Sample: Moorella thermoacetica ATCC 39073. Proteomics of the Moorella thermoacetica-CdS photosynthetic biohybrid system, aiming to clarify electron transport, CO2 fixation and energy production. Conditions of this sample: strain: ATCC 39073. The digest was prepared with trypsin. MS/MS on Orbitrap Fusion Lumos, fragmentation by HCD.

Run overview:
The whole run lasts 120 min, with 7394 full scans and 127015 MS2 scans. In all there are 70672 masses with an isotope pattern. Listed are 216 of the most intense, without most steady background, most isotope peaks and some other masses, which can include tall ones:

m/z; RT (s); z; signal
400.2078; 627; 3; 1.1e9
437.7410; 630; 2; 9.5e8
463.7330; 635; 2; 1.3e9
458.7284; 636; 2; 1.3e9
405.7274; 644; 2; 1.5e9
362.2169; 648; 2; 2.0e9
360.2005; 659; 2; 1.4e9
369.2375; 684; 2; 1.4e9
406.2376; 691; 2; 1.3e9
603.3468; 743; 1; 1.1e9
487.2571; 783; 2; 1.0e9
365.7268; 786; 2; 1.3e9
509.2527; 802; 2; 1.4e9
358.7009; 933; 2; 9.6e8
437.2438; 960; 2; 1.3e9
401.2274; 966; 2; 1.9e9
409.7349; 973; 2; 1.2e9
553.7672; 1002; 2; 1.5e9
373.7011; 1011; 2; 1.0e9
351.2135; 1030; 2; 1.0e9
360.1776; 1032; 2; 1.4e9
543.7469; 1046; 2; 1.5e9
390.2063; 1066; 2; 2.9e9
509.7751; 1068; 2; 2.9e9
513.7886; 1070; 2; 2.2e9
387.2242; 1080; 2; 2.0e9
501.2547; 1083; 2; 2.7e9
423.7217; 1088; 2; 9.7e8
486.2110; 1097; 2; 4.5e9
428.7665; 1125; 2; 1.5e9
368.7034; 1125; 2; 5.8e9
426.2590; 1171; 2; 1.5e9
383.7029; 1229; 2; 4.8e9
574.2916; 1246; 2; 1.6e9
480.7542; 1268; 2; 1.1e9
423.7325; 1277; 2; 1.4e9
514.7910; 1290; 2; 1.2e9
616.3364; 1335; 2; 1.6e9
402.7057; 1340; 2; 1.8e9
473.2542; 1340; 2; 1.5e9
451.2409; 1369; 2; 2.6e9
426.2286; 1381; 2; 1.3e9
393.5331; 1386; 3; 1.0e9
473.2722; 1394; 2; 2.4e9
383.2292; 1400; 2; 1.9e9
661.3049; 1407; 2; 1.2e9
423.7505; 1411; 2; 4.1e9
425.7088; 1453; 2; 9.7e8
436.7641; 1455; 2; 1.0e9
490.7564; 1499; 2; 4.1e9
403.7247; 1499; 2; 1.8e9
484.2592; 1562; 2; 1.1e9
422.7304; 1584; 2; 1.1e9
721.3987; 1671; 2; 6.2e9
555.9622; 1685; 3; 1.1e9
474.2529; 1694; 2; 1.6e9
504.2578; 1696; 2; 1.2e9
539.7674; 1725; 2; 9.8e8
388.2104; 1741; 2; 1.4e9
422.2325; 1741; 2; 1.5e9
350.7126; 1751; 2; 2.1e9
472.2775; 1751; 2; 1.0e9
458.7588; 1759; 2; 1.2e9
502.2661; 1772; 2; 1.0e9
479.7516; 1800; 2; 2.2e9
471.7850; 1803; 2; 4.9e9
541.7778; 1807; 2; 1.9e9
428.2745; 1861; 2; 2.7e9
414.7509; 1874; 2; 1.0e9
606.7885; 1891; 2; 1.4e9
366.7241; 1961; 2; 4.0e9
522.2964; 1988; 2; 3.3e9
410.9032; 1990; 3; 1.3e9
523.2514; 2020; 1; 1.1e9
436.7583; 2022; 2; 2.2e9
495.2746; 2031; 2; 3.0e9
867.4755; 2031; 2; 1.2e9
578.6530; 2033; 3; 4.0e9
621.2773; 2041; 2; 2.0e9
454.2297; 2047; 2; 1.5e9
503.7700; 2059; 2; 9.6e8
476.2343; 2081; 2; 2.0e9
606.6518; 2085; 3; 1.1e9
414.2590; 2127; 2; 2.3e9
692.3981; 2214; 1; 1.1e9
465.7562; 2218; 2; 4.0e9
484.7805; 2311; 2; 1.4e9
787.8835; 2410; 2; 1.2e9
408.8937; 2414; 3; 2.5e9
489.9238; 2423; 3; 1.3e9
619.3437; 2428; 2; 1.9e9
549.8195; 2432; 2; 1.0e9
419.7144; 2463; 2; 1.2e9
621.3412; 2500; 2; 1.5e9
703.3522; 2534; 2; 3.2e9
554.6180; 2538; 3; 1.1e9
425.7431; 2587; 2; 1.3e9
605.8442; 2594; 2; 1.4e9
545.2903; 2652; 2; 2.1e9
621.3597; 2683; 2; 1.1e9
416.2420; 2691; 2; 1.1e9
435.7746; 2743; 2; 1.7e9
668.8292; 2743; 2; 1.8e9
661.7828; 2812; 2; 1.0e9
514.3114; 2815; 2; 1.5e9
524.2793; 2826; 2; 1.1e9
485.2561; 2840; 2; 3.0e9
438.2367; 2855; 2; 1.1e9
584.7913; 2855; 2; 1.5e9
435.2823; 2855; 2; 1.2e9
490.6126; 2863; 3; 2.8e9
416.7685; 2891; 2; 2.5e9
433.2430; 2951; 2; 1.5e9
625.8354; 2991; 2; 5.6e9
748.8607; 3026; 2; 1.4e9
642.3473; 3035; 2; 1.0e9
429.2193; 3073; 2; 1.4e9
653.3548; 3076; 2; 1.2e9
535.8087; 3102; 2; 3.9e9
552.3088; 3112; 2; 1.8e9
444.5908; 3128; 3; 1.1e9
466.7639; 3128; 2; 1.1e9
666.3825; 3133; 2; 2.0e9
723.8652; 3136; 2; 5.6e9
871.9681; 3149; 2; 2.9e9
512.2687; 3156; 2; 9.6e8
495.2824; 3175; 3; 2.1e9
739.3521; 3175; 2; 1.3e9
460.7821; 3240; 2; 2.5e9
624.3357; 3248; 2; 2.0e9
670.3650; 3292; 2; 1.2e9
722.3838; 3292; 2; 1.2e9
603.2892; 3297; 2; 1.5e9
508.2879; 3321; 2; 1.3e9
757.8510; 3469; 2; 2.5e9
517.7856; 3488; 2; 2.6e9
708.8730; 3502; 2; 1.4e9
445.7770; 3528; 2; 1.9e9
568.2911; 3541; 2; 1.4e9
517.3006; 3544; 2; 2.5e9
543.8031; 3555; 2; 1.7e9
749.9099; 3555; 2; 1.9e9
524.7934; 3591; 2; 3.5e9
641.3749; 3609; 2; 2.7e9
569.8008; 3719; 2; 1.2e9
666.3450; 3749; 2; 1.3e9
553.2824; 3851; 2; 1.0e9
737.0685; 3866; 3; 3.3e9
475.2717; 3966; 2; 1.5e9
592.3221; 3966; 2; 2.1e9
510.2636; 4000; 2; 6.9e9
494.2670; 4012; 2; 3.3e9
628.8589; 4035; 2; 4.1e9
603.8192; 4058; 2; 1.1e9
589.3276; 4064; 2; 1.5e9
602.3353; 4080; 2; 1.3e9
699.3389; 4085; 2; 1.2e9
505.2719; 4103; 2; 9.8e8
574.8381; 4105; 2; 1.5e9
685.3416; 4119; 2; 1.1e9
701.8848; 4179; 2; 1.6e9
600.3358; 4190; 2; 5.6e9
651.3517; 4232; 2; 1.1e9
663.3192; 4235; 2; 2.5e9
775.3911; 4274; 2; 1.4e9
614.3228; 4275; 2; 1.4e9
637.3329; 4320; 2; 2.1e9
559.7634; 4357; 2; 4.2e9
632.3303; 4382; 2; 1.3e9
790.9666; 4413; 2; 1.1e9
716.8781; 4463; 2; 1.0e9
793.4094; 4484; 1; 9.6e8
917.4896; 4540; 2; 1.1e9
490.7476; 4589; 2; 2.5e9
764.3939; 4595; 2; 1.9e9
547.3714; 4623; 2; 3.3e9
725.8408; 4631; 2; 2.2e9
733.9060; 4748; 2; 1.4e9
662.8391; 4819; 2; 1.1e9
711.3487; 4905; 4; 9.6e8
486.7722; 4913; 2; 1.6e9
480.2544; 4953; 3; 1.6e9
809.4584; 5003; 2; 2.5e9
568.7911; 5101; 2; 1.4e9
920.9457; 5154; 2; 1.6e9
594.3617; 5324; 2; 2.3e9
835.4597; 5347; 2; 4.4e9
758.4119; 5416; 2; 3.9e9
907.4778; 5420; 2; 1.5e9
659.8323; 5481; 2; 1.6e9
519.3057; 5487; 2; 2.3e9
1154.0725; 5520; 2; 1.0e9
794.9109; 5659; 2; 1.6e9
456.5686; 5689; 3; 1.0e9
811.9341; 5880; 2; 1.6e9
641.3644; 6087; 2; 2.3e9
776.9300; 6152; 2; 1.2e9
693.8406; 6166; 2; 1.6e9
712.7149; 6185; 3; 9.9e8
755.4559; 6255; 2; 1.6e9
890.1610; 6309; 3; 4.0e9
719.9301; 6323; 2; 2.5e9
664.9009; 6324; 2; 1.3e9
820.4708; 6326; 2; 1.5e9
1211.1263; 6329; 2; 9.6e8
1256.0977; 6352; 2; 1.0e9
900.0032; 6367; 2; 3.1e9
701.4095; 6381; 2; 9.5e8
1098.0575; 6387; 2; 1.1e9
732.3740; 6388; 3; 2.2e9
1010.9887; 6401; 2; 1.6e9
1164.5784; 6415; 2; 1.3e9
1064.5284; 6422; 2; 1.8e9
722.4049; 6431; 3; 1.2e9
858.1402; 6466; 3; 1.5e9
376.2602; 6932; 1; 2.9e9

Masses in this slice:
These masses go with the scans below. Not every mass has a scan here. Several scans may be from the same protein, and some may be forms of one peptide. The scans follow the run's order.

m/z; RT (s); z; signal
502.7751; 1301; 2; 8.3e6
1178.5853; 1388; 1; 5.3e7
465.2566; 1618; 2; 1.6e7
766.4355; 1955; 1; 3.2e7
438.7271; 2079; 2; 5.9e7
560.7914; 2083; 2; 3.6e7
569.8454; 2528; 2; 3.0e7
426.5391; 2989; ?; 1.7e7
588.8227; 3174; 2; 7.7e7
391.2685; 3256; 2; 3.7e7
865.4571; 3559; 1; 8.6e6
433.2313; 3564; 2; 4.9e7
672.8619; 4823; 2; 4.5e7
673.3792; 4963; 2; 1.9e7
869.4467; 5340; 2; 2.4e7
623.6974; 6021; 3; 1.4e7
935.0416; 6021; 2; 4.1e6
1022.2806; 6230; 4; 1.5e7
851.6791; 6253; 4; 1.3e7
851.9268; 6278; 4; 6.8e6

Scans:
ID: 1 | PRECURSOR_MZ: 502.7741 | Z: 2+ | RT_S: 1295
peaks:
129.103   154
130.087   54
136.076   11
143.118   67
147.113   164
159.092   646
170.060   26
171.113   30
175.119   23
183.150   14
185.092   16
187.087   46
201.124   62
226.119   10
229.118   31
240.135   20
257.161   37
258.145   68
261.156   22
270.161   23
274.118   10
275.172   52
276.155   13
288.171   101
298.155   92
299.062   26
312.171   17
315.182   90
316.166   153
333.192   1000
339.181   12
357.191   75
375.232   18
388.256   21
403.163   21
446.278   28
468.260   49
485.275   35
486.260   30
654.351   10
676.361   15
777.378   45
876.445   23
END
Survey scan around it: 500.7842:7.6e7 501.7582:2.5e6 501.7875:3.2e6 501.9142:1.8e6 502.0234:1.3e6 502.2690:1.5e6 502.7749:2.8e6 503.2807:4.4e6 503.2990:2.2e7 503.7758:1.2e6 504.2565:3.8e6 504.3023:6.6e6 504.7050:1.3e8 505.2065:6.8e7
Matched peaks: 147.113 [y1 +K], 276.155 [y2 +E], 777.378 [y6], 876.445 [y7 +V], 129.103 [y1-H2O], 130.087 [y1-NH3], 258.145 [y2-H2O], 486.260 [y4-H2O], 403.163 [internal SWE], 159.092 [Imm-W]
Proposed peptide: KVSWEVEK, near certain, 99%
Source protein: DUF3786 domain-containing protein (Moth_1159, Q2RJB6)

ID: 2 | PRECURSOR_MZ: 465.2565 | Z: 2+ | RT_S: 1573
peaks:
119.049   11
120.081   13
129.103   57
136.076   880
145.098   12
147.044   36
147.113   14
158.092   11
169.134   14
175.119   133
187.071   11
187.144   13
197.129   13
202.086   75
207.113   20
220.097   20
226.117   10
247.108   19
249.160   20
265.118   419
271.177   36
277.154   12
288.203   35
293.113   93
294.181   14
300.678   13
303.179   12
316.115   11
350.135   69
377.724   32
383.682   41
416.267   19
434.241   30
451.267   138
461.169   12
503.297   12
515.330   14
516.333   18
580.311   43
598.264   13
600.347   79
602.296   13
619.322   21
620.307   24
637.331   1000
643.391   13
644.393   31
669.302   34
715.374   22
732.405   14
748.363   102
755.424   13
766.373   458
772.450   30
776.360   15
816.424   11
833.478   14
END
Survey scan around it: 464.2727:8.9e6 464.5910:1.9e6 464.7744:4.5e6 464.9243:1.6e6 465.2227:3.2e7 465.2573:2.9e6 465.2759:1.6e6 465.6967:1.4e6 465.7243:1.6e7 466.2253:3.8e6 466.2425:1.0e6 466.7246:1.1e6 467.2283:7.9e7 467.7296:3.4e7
Matched peaks: 175.119 [y1 +R], 416.267 [y4 +AIG], 503.297 [y5 +S], 600.347 [y6 +P], 300.678 [y6 2+], 715.374 [y7 +D], 816.424 [y8 +T], 158.092 [y1-NH3], 197.129 [b2-H2O], 187.144 [a2]
Proposed peptide: LTDPSAIGR, very likely, 85%
Source protein: Methionyl-tRNA formyltransferase (fmt, Q2RK24)
Likely co-fragmented peptide: YEGEYIR (2+), giving 288.203 [y2], 293.113 [b2], 350.135 [b3], 451.267 [y3], 580.311 [y4], 637.331 [y5], 766.373 [y6]

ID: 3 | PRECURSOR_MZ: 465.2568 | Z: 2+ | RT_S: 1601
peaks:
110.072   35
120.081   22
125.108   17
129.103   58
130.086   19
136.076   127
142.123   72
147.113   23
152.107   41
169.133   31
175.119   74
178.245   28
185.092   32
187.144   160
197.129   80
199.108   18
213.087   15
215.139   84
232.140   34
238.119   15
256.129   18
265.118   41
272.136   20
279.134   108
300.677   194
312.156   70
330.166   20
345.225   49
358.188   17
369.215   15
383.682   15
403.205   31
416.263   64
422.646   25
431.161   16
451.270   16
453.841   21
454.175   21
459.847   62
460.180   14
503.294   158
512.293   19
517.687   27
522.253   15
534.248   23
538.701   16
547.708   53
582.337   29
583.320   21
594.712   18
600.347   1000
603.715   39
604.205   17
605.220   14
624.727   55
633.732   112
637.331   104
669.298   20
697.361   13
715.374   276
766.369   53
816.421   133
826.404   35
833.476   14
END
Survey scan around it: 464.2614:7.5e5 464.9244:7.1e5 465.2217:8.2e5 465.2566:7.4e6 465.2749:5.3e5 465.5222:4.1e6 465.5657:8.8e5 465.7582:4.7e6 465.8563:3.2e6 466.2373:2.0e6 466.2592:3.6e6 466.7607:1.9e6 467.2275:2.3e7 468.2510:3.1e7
The same precursor as scan 2 and at about the same time. Shared peaks include that scan's y1, y4, y5, y6, y6 2+, y7 and y8.
Matched peaks: 175.119 [y1 +R], 232.140 [y2 +G], 345.225 [y3 +I], 416.263 [y4 +A], 503.294 [y5 +S], 600.347 [y6 +P], 300.677 [y6 2+], 715.374 [y7 +D], 358.188 [y7 2+], 816.421 [y8 +T], 215.139 [b2 +LT], 330.166 [b3 +D], 582.337 [y6-H2O], 583.320 [y6-NH3], 697.361 [y7-H2O], 197.129 [b2-H2O], 312.156 [b3-H2O], 187.144 [a2], 185.092 [internal PS], 213.087 [internal DP], 238.119 [internal PSA-H2O], 256.129 [internal PSA], 369.215 [internal PSAI]
Proposed peptide: LTDPSAIGR, near certain, 99%
Source protein: Methionyl-tRNA formyltransferase (fmt, Q2RK24)

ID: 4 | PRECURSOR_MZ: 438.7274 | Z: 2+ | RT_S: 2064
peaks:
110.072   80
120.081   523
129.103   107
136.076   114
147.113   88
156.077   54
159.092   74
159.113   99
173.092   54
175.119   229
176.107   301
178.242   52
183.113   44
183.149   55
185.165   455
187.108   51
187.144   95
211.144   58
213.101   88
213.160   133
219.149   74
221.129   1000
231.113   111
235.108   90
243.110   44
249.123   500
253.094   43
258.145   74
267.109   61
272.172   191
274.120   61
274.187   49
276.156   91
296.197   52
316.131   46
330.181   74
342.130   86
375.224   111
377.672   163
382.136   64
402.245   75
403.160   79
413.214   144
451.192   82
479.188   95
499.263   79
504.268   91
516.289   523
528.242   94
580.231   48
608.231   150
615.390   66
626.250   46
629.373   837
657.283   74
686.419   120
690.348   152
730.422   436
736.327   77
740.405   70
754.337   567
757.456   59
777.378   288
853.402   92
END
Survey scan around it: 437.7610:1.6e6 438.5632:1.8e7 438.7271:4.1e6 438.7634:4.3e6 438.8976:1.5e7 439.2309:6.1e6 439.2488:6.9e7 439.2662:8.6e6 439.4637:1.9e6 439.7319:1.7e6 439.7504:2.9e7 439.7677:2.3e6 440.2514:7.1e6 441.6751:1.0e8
Relative to scan 1, this peptide measures about 128.09 Da lighter. Recurring here: that scan's y1, y2 and y6.
Matched peaks: 147.113 [y1 +K], 276.156 [y2 +E], 375.224 [y3 +V], 504.268 [y4 +E], 690.348 [y5 +W], 777.378 [y6 +S], 187.108 [b2 +VS], 129.103 [y1-H2O], 258.145 [y2-H2O], 159.113 [a2], 159.092 [Imm-W]
Proposed peptide: VSWEVEK, very likely, 90%
Source protein: DUF3786 domain-containing protein (Moth_1159, Q2RJB6)
Likely co-fragmented peptide: FTINQVR (2+), giving 175.119 [y1], 249.123 [b2], 274.187 [y2], 402.245 [y3], 516.289 [y4], 629.373 [y5], 730.422 [y6]

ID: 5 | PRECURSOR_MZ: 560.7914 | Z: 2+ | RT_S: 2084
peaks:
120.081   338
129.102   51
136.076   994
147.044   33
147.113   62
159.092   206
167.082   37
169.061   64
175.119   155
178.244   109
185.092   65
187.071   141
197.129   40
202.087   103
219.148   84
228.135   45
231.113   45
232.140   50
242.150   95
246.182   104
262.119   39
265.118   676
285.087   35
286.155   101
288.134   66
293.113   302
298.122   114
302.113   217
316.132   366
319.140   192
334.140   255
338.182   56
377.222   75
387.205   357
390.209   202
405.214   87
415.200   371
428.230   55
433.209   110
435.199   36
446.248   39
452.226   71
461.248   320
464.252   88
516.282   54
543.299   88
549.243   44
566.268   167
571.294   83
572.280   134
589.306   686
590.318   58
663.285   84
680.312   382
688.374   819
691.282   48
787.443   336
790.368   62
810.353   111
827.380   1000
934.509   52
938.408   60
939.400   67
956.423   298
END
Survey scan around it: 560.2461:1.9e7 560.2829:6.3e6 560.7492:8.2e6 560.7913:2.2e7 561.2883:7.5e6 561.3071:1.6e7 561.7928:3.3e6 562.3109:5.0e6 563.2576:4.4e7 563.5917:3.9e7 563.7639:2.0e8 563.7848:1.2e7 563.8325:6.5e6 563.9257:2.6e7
Matched peaks: 175.119 [y1 +R], 232.140 [y2 +G], 390.209 [y4 +GT], 461.248 [y5 +A], 589.306 [y6 +Q], 688.374 [y7 +V], 787.443 [y8 +V], 934.509 [y9 +F], 187.071 [b2 +EG], 334.140 [b3 +F], 433.209 [b4 +V], 571.294 [y6-H2O], 572.280 [y6-NH3], 169.061 [b2-H2O], 316.132 [b3-H2O], 415.200 [b4-H2O], 405.214 [a4], 120.081 [Imm-F]
Proposed peptide: EGFVVQAGTGR, near certain, 99%
Source protein: Methionyl-tRNA formyltransferase (fmt, Q2RK24)
Likely co-fragmented peptide: YEFNNNYR (2+), giving 293.113 [b2], 338.182 [y2], 452.226 [y3], 566.268 [y4], 680.312 [y5], 827.380 [y6], 956.423 [y7]

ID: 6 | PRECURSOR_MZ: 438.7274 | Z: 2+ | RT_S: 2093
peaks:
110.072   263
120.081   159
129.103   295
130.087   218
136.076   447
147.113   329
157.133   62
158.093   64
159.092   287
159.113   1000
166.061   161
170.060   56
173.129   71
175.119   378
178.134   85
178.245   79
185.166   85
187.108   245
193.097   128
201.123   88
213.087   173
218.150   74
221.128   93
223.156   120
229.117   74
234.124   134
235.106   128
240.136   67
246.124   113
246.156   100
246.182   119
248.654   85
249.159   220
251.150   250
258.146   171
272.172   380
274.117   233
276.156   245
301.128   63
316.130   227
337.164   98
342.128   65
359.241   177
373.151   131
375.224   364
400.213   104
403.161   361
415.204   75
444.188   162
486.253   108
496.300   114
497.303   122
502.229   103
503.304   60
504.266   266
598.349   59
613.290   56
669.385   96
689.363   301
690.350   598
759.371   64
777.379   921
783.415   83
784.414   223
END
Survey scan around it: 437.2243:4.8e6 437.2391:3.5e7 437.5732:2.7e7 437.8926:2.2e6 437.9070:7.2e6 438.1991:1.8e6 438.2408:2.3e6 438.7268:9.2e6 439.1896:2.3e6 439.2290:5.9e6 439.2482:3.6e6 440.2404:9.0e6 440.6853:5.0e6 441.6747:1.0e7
The same precursor as scan 4 and at about the same time. The peaks in common include that scan's b2, y1, y2, y3, y4, y5 and y6.
Matched peaks: 147.113 [y1 +K], 276.156 [y2 +E], 375.224 [y3 +V], 504.266 [y4 +E], 690.350 [y5 +W], 777.379 [y6 +S], 187.108 [b2 +VS], 502.229 [b4 +WE], 129.103 [y1-H2O], 130.087 [y1-NH3], 258.146 [y2-H2O], 486.253 [y4-H2O], 337.164 [y5-NH3 2+], 759.371 [y6-H2O], 159.113 [a2], 201.123 [internal EV-CO], 229.117 [internal EV], 246.124 [internal SW-CO], 274.117 [internal SW], 316.130 [internal WE], 403.161 [internal SWE], 159.092 [Imm-W]
Proposed peptide: VSWEVEK, near certain, 99%
Source protein: DUF3786 domain-containing protein (Moth_1159, Q2RJB6)

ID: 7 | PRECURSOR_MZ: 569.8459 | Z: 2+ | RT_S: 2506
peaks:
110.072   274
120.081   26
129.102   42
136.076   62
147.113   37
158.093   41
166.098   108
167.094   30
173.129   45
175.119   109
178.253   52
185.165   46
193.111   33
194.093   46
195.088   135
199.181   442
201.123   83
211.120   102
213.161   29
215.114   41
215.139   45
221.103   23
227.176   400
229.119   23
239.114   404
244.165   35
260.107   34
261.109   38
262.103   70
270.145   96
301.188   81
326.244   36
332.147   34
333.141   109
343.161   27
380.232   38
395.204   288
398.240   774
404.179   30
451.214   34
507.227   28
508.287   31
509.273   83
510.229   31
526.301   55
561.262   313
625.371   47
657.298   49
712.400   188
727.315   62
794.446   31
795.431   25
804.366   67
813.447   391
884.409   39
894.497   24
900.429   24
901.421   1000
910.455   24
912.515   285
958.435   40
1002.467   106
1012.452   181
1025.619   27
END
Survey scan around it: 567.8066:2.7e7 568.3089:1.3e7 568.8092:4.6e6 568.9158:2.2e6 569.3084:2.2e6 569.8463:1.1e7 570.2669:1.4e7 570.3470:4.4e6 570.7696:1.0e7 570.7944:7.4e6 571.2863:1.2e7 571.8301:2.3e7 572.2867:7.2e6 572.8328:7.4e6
Matched peaks: 147.113 [y1 +K], 301.188 [y3 +PG], 398.240 [y4 +P], 526.301 [y5 +Q], 625.371 [y6 +V], 712.400 [y7 +S], 813.447 [y8 +T], 912.515 [y9 +V], 227.176 [b2 +LL], 326.244 [b3 +V], 129.102 [y1-H2O], 380.232 [y4-H2O], 509.273 [y5-NH3], 795.431 [y8-H2O], 894.497 [y9-H2O], 199.181 [a2]
Proposed peptide: LLVTSVQPPGK, near certain, 99%
Source protein: Methionyl-tRNA formyltransferase (fmt, Q2RK24)

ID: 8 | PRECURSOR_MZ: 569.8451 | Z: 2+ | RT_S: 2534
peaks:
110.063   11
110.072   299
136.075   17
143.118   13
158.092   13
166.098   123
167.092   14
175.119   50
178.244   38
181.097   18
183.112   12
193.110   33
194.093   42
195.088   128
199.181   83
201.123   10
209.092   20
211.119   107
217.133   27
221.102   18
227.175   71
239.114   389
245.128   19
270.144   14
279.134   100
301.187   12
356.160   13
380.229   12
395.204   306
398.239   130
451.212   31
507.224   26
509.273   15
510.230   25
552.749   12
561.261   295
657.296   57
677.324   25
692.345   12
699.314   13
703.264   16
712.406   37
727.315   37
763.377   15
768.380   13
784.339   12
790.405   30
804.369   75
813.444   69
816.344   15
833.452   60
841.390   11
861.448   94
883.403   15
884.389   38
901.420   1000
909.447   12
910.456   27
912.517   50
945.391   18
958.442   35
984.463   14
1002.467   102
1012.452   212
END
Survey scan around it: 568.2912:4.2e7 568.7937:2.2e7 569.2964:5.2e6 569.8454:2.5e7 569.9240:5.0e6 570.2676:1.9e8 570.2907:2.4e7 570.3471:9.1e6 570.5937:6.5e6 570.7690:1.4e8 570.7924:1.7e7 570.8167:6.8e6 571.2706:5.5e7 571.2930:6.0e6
The same precursor as scan 7 and at about the same time. Recurring here: scan 7's b2, y3, y4, y7, y8 and y9.
Matched peaks: 301.187 [y3 +PGK], 398.239 [y4 +P], 712.406 [y7 +SVQ], 813.444 [y8 +T], 912.517 [y9 +V], 227.175 [b2 +LL], 380.229 [y4-H2O], 509.273 [y5-NH3], 199.181 [a2]
Proposed peptide: LLVTSVQPPGK, very likely, 90%
Source protein: Methionyl-tRNA formyltransferase (fmt, Q2RK24)

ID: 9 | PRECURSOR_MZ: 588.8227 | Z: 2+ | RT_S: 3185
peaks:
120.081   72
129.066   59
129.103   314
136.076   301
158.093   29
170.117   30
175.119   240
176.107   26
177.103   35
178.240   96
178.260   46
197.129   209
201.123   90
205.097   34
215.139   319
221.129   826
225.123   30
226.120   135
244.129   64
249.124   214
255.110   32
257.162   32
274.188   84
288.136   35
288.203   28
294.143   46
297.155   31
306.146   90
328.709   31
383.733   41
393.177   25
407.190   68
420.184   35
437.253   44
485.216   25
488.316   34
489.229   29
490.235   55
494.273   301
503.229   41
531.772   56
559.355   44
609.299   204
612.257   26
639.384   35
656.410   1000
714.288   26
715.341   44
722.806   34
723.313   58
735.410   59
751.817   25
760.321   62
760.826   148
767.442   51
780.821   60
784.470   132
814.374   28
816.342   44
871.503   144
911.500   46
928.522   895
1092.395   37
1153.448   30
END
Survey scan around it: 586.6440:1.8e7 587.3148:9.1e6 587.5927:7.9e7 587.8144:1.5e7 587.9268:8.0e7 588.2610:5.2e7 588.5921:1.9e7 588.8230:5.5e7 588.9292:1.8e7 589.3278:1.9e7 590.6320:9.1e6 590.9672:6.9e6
Matched peaks: 175.119 [y1 +R], 288.203 [y2 +L], 488.316 [y4 +SL], 559.355 [y5 +A], 656.410 [y6 +P], 328.709 [y6 2+], 784.470 [y7 +Q], 871.503 [y8 +S], 928.522 [y9 +G], 249.124 [b2 +TF], 306.146 [b3 +G], 393.177 [b4 +S], 158.093 [y1-NH3], 639.384 [y6-NH3], 767.442 [y7-NH3], 383.733 [y7-H2O 2+], 911.500 [y9-NH3], 288.136 [b3-H2O], 503.229 [b5-H2O], 221.129 [a2], 177.103 [internal FG-CO], 201.123 [internal SL], 205.097 [internal FG], 226.120 [internal QP], 297.155 [internal QPA], 120.081 [Imm-F]
Proposed peptide: TFGSQPASLLR, near certain, 99%
Source protein: DUF3786 domain-containing protein (Moth_1159, Q2RJB6)

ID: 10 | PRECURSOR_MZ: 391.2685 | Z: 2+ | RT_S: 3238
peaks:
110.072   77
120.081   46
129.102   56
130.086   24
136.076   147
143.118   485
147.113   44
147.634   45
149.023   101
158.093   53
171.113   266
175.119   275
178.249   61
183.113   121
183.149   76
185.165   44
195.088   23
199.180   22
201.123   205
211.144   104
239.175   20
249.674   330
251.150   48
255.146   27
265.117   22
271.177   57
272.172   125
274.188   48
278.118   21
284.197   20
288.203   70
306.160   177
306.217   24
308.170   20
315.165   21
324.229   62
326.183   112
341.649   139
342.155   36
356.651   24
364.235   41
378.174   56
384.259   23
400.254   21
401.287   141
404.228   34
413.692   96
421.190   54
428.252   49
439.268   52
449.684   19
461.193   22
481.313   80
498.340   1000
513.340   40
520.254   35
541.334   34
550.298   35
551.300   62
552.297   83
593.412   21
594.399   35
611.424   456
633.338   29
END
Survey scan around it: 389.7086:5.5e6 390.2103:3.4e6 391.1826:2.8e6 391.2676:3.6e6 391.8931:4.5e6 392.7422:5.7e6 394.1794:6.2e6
Matched peaks: 175.119 [y1 +R], 288.203 [y2 +I], 401.287 [y3 +L], 498.340 [y4 +P], 249.674 [y4 2+], 611.424 [y5 +L], 306.217 [y5 2+], 171.113 [b2 +AV], 284.197 [b3 +L], 158.093 [y1-NH3], 271.177 [y2-NH3], 384.259 [y3-NH3], 481.313 [y4-NH3], 594.399 [y5-NH3], 143.118 [a2], 183.149 [internal LP-CO], 211.144 [internal LP], 324.229 [internal LPL]
Proposed peptide: AVLPLIR, likely, 80%
Source protein: DUF3786 domain-containing protein (Moth_1159, Q2RJB6), if the peptide is right

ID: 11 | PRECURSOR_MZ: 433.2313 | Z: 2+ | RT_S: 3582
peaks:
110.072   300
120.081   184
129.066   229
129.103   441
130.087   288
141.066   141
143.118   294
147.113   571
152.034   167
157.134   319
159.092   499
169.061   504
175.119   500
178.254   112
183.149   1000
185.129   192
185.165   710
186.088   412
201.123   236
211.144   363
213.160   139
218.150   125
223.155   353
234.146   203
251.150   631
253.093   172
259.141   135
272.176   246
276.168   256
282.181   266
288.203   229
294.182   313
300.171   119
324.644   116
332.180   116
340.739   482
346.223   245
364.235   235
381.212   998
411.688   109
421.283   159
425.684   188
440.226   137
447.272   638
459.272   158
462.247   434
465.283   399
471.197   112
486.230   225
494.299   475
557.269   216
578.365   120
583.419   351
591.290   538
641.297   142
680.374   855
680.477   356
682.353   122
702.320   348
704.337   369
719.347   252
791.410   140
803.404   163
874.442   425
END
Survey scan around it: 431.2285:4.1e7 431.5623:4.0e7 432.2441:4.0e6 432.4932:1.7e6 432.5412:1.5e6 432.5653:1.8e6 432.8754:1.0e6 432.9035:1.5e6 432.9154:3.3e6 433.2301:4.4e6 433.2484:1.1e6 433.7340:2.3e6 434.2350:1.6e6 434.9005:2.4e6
Matched peaks: 147.113 [y1 +K], 294.182 [y2 +F], 381.212 [y3 +S], 494.299 [y4 +I], 680.374 [y5 +W], 186.088 [b2 +GQ], 719.347 [b6], 129.103 [y1-H2O], 130.087 [y1-NH3], 332.180 [y5-NH3 2+], 791.410 [y6-NH3], 169.061 [b2-NH3], 702.320 [b6-NH3], 120.081 [Imm-F], 159.092 [Imm-W]
Proposed peptide: GQWISFK, near certain, 99%
Source protein: DUF3786 domain-containing protein (Moth_1159, Q2RJB6)
Likely co-fragmented peptide: VLPIAVFAHDSK (3+), giving 213.160 [b2], 234.146 [y2], 486.230 [y4], 557.269 [y5], 704.337 [y6], 803.404 [y7], 874.442 [y8]

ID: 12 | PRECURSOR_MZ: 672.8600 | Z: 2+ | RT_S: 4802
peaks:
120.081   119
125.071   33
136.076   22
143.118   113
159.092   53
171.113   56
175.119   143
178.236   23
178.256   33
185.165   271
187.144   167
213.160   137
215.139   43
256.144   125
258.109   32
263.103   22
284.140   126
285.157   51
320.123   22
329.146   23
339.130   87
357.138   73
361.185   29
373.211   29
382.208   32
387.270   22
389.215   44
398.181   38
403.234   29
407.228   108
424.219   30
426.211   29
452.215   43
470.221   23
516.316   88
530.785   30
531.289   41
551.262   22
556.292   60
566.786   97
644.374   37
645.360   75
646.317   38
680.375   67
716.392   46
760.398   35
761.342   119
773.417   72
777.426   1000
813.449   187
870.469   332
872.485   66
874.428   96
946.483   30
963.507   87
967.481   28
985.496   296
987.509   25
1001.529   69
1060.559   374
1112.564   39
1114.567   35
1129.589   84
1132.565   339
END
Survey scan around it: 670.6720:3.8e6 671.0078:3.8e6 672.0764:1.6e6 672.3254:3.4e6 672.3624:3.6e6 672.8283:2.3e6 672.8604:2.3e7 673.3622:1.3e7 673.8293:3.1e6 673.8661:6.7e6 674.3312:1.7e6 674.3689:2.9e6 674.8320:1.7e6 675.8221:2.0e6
Matched peaks: 175.119 [y1 +R], 680.375 [y6], 777.426 [y7 +P], 389.215 [y7 2+], 963.507 [y8 +W], 1060.559 [y9 +P], 530.785 [y9 2+], 171.113 [b2 +GL], 285.157 [b3 +N], 382.208 [b4 +P], 760.398 [y7-NH3], 946.483 [y8-NH3], 551.262 [b5-NH3], 143.118 [a2], 398.181 [internal NPW], 136.076 [Imm-Y], 159.092 [Imm-W]
Proposed peptide: GLNPWPGAYTLR, near certain, 99%
Source protein: Methionyl-tRNA formyltransferase (fmt, Q2RK24)

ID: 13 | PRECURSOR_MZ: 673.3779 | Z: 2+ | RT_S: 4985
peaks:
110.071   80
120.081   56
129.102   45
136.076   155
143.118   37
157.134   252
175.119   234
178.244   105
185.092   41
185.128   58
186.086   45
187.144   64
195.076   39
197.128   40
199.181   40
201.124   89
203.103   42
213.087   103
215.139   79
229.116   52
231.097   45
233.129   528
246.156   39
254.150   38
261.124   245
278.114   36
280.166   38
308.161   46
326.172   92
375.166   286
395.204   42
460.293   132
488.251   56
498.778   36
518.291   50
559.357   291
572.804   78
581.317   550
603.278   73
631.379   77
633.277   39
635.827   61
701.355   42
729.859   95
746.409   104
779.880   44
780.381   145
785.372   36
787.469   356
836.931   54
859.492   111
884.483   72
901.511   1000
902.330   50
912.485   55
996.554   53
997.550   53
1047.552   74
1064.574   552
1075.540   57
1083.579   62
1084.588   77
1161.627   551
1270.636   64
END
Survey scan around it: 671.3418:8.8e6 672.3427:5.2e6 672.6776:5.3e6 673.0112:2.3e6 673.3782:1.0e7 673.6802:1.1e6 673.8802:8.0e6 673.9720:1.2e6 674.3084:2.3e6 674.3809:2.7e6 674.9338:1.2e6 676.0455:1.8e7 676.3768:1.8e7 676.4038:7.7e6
Matched peaks: 175.119 [y1 +R], 246.156 [y2 +A], 460.293 [y4 +TL], 559.357 [y5 +V], 787.469 [y7 +LD], 901.511 [y8 +N], 1064.574 [y9 +Y], 1161.627 [y10 +P], 581.317 [y10 2+], 185.128 [b2 +AL], 884.483 [y8-NH3], 1047.552 [y9-NH3], 572.804 [y10-NH3 2+], 1083.579 [b10-NH3], 157.134 [a2], 187.144 [internal TL-CO], 197.128 [internal TL-H2O], 201.124 [internal VT], 215.139 [internal TL], 233.129 [internal PY-CO], 261.124 [internal PY], 278.114 [internal YN], 375.166 [internal PYN], 488.251 [internal LPYN], 603.278 [internal PYNLD], 136.076 [Imm-Y], 1084.588 [b10-NH3 isotope]
Proposed peptide: ALPYNLDVTLAR, near certain, 99%
Source protein: DUF3786 domain-containing protein (Moth_1159, Q2RJB6)

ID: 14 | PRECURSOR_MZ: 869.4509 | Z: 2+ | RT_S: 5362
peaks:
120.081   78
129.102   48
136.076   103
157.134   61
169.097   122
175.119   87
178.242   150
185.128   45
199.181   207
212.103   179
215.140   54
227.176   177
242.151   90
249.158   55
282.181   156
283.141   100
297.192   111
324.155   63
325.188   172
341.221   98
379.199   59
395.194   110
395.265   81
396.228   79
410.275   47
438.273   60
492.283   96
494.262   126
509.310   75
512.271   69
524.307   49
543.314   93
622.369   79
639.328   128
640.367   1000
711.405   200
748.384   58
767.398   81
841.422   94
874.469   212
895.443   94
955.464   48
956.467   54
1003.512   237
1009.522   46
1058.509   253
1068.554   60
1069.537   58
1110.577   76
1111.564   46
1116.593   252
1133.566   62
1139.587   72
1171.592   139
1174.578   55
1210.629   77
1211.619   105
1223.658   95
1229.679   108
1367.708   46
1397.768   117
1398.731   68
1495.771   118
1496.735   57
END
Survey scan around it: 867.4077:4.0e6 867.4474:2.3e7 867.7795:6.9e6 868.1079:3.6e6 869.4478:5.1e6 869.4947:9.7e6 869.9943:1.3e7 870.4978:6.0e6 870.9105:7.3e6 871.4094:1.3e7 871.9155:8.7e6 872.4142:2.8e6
Matched peaks: 175.119 [y1 +R], 639.328 [y5], 895.443 [y7 +QQ], 1058.509 [y8 +Y], 1171.592 [y9 +I], 1398.731 [y12 +GGL], 1495.771 [y13 +P], 748.384 [y13 2+], 379.199 [b4-H2O], 215.140 [a2], 120.081 [Imm-F], 136.076 [Imm-Y]
Proposed peptide: ELPGGLIYQQPFYGR, near certain, 99%
Source protein: DUF3786 domain-containing protein (Moth_1159, Q2RJB6)
Likely co-fragmented peptide: LLNPALLEYAPPEAVK (2+), giving 227.176 [b2], 341.221 [b3], 438.273 [b4], 509.310 [b5], 543.314 [y5], 640.367 [y6], 711.405 [y7], 874.469 [y8], 1003.512 [y9], 1116.593 [y10], 1229.679 [y11], 1397.768 [y13]

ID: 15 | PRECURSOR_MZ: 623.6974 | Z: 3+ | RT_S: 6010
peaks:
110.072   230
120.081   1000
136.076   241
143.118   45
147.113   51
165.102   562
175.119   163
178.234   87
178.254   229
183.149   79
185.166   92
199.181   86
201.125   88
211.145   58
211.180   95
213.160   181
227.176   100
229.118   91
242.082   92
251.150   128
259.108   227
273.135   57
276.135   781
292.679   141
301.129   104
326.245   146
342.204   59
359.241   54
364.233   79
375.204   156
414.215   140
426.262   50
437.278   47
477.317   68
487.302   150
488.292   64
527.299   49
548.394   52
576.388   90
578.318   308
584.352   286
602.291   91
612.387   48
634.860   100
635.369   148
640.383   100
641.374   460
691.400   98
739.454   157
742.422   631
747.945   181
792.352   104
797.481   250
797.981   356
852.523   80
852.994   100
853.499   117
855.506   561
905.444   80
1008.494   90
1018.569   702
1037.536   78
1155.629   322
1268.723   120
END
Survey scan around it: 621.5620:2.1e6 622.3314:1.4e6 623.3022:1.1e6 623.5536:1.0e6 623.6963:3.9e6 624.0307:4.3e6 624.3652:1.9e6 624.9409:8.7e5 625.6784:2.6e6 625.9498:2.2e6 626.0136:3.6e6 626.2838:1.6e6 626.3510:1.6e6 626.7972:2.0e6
Matched peaks: 175.119 [y1 +R], 359.241 [y3 +AL], 487.302 [y5 +GA], 584.352 [y6 +P], 292.679 [y6 2+], 641.374 [y7 +G], 742.422 [y8 +T], 855.506 [y9 +L], 1018.569 [y10 +Y], 1155.629 [y11 +H], 578.318 [y11 2+], 1268.723 [y12 +L], 634.860 [y12 2+], 691.400 [y13 2+ +I], 747.945 [y14 2+ +L], 797.481 [y15 2+ +V], 276.135 [b2 +FQ], 375.204 [b3 +V], 488.292 [b4 +L], 426.262 [b7 2+ +ILH], 852.994 [y16-NH3 2+], 259.108 [b2-NH3], 185.166 [internal VL-CO], 199.181 [internal LI-CO], 213.160 [internal VL], 227.176 [internal LI], 251.150 [internal LH], 273.135 [internal HY-CO], 301.129 [internal HY], 326.245 [internal VLI], 364.233 [internal ILH], 414.215 [internal LHY], 477.317 [internal LILH], 527.299 [internal ILHY], 110.072 [Imm-H], 120.081 [Imm-F], 136.076 [Imm-Y], 797.981 [y15 2+ isotope], 853.499 [y16-NH3 2+ isotope]
Proposed peptide: FQVLILHYLTGPGAALR, near certain, 99%
Source protein: DUF3786 domain-containing protein (Moth_1159, Q2RJB6)

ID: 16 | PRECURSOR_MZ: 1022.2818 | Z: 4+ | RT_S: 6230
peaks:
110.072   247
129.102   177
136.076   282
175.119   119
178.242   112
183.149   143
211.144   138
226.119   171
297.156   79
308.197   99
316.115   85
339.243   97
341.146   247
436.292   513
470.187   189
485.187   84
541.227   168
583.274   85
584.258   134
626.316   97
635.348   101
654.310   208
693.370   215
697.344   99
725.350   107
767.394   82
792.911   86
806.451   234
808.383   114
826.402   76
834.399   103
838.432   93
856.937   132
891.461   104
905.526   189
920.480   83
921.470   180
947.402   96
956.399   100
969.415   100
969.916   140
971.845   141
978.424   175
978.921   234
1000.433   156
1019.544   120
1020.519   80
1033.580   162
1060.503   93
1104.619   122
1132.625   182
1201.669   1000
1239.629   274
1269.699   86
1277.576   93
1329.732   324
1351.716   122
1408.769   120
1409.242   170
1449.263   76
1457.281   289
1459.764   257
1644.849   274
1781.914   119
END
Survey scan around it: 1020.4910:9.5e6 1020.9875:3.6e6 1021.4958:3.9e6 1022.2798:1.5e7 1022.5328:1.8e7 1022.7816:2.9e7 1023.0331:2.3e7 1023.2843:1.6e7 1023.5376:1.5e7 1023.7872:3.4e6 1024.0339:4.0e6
Matched peaks: 175.119 [y1 +R], 693.370 [y5], 806.451 [y6 +I], 905.526 [y7 +V], 1033.580 [y8 +Q], 1104.619 [y9 +A], 1201.669 [y10 +P], 1329.732 [y11 +Q], 1644.849 [y13 +WE], 1781.914 [y14 +H], 891.461 [y14 2+], 1239.629 [y20 2+], 1457.281 [y24 2+], 971.845 [y24 3+], 211.144 [b2 +LP], 583.274 [b5 +QDE], 654.310 [b6 +A], 767.394 [b7 +L], 838.432 [b8 +A], 921.470 [b9-H2O], 183.149 [a2], 626.316 [a6], 226.119 [internal PQ], 297.156 [internal QPA], 308.197 [internal PPL], 316.115 [internal DEA], 339.243 [internal PLK], 341.146 [internal PQD], 436.292 [internal PPLK], 470.187 [internal PQDE], 485.187 [internal PEEE], 541.227 [internal PQDEA], 584.258 [internal PEEEV], 697.344 [internal PEEEVI], 110.072 [Imm-H], 136.076 [Imm-Y]
Proposed peptide: LPQDEALATYAPPLKPEEEVIHWEQPAQVIYNQIR, near certain, 99%
Source protein: Methionyl-tRNA formyltransferase (fmt, Q2RK24)

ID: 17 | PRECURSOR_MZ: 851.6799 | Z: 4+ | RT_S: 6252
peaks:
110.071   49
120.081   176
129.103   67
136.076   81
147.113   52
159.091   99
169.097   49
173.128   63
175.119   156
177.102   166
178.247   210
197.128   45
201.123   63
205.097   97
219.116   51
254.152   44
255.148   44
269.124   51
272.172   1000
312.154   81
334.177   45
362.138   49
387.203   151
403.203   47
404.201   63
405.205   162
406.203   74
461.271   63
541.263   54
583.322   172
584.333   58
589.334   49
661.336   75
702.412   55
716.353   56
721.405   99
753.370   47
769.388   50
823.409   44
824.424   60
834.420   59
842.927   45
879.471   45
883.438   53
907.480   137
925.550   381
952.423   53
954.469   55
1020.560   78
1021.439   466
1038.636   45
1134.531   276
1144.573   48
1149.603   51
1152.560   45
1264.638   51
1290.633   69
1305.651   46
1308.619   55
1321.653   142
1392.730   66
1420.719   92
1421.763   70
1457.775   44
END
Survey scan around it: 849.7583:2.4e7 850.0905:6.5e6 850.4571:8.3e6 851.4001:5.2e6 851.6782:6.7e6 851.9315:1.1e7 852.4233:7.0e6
Matched peaks: 175.119 [y1 +R], 272.172 [y2 +P], 387.203 [y3 +D], 583.322 [y5 +PV], 769.388 [y7 +GE], 883.438 [y8 +N], 954.469 [y9 +A], 205.097 [b2 +GF], 255.148 [y2-NH3], 177.102 [a2], 541.263 [internal PSLNE], 110.071 [Imm-H], 120.081 [Imm-F], 136.076 [Imm-Y]
Proposed peptide: GFLSLPSLNEIYHITHPAGDVSTANGEPVDPR, very likely, 90%
Source protein: DUF3786 domain-containing protein (Moth_1159, Q2RJB6)

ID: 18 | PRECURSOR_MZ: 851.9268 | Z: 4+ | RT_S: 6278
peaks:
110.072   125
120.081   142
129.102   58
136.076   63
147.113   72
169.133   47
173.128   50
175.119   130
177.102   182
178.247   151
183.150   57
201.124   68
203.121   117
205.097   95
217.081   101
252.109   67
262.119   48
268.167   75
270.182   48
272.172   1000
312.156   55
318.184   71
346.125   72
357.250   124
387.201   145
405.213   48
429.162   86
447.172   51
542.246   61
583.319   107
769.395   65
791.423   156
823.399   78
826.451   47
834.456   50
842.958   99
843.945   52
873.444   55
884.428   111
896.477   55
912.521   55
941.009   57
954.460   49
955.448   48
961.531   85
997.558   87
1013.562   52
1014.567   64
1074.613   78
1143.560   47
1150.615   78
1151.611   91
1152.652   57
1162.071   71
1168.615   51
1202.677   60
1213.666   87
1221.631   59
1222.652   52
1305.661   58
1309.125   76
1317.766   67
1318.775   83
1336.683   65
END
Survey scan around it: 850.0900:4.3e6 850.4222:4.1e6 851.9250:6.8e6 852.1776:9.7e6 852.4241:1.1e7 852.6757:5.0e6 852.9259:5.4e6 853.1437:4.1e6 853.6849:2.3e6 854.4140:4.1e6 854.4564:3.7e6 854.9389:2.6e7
Against scan 17, this peptide measures about 0.99 Da heavier. Shared peaks include scan 17's b2, y1, y2, y3, y5 and y7. Moved by the same mass: that scan's y9 to 955.448.
Matched peaks: 175.119 [y1 +R], 272.172 [y2 +P], 387.201 [y3 +D], 583.319 [y5 +PV], 769.395 [y7 +GE], 955.448 [y9 +AN[Deamidated]], 205.097 [b2 +GF], 318.184 [b3 +L], 405.213 [b4 +S], 834.456 [b15-H2O 2+], 177.102 [a2], 173.128 [internal LS-CO], 201.124 [internal LS], 312.156 [internal PVD], 110.072 [Imm-H], 120.081 [Imm-F], 136.076 [Imm-Y]
Proposed peptide: GFLSLPSLNEIYHITHPAGDVSTAN[Deamidated]GEPVDPR, likely, 75% / GFLSLPSLN[Deamidated]EIYHITHPAGDVSTANGEPVDPR, long shot, 5%
Source protein: DUF3786 domain-containing protein (Moth_1159, Q2RJB6), if the peptide is right

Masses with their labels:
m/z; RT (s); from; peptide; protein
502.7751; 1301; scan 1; KVSWEVEK; DUF3786 domain-containing protein (Q2RJB6)
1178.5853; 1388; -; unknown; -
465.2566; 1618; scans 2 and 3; LTDPSAIGR; fmt
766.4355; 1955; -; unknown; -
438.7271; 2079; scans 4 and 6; VSWEVEK; DUF3786 domain-containing protein (Q2RJB6)
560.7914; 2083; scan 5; EGFVVQAGTGR; fmt
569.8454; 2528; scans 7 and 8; LLVTSVQPPGK; fmt
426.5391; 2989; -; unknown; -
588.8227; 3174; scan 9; TFGSQPASLLR; DUF3786 domain-containing protein (Q2RJB6)
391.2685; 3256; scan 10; AVLPLIR (uncertain); DUF3786 domain-containing protein (Q2RJB6), if the peptide is right
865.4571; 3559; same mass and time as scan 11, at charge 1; GQWISFK; DUF3786 domain-containing protein (Q2RJB6)
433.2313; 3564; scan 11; GQWISFK; DUF3786 domain-containing protein (Q2RJB6)
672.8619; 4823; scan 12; GLNPWPGAYTLR; fmt
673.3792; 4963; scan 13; ALPYNLDVTLAR; DUF3786 domain-containing protein (Q2RJB6)
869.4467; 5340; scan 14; ELPGGLIYQQPFYGR; DUF3786 domain-containing protein (Q2RJB6)
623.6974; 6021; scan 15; FQVLILHYLTGPGAALR; DUF3786 domain-containing protein (Q2RJB6)
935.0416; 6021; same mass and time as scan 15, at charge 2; FQVLILHYLTGPGAALR; DUF3786 domain-containing protein (Q2RJB6)
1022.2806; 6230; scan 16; LPQDEALATYAPPLKPEEEVIHWEQPAQVIYNQIR; fmt
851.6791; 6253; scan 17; GFLSLPSLNEIYHITHPAGDVSTANGEPVDPR; DUF3786 domain-containing protein (Q2RJB6)
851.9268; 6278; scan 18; GFLSLPSLNEIYHITHPAGDVSTAN[Deamidated]GEPVDPR (uncertain); DUF3786 domain-containing protein (Q2RJB6), if the peptide is right

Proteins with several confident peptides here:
- Scans 1, 4, 6, 9, 11, 13, 14, 15 and 17: 8 peptides of DUF3786 domain-containing protein (Moth_1159, Q2RJB6). These scans cover residues 13-24, 42-120 and 128-138 of its 214 residues. Scans 10 and 18 may belong here too.
- Scans 2, 3, 5, 7, 8, 12 and 16: 5 peptides of Methionyl-tRNA formyltransferase (fmt, Q2RK24). These scans cover residues 191-237, 249-257 and 267-288 of its 311 residues.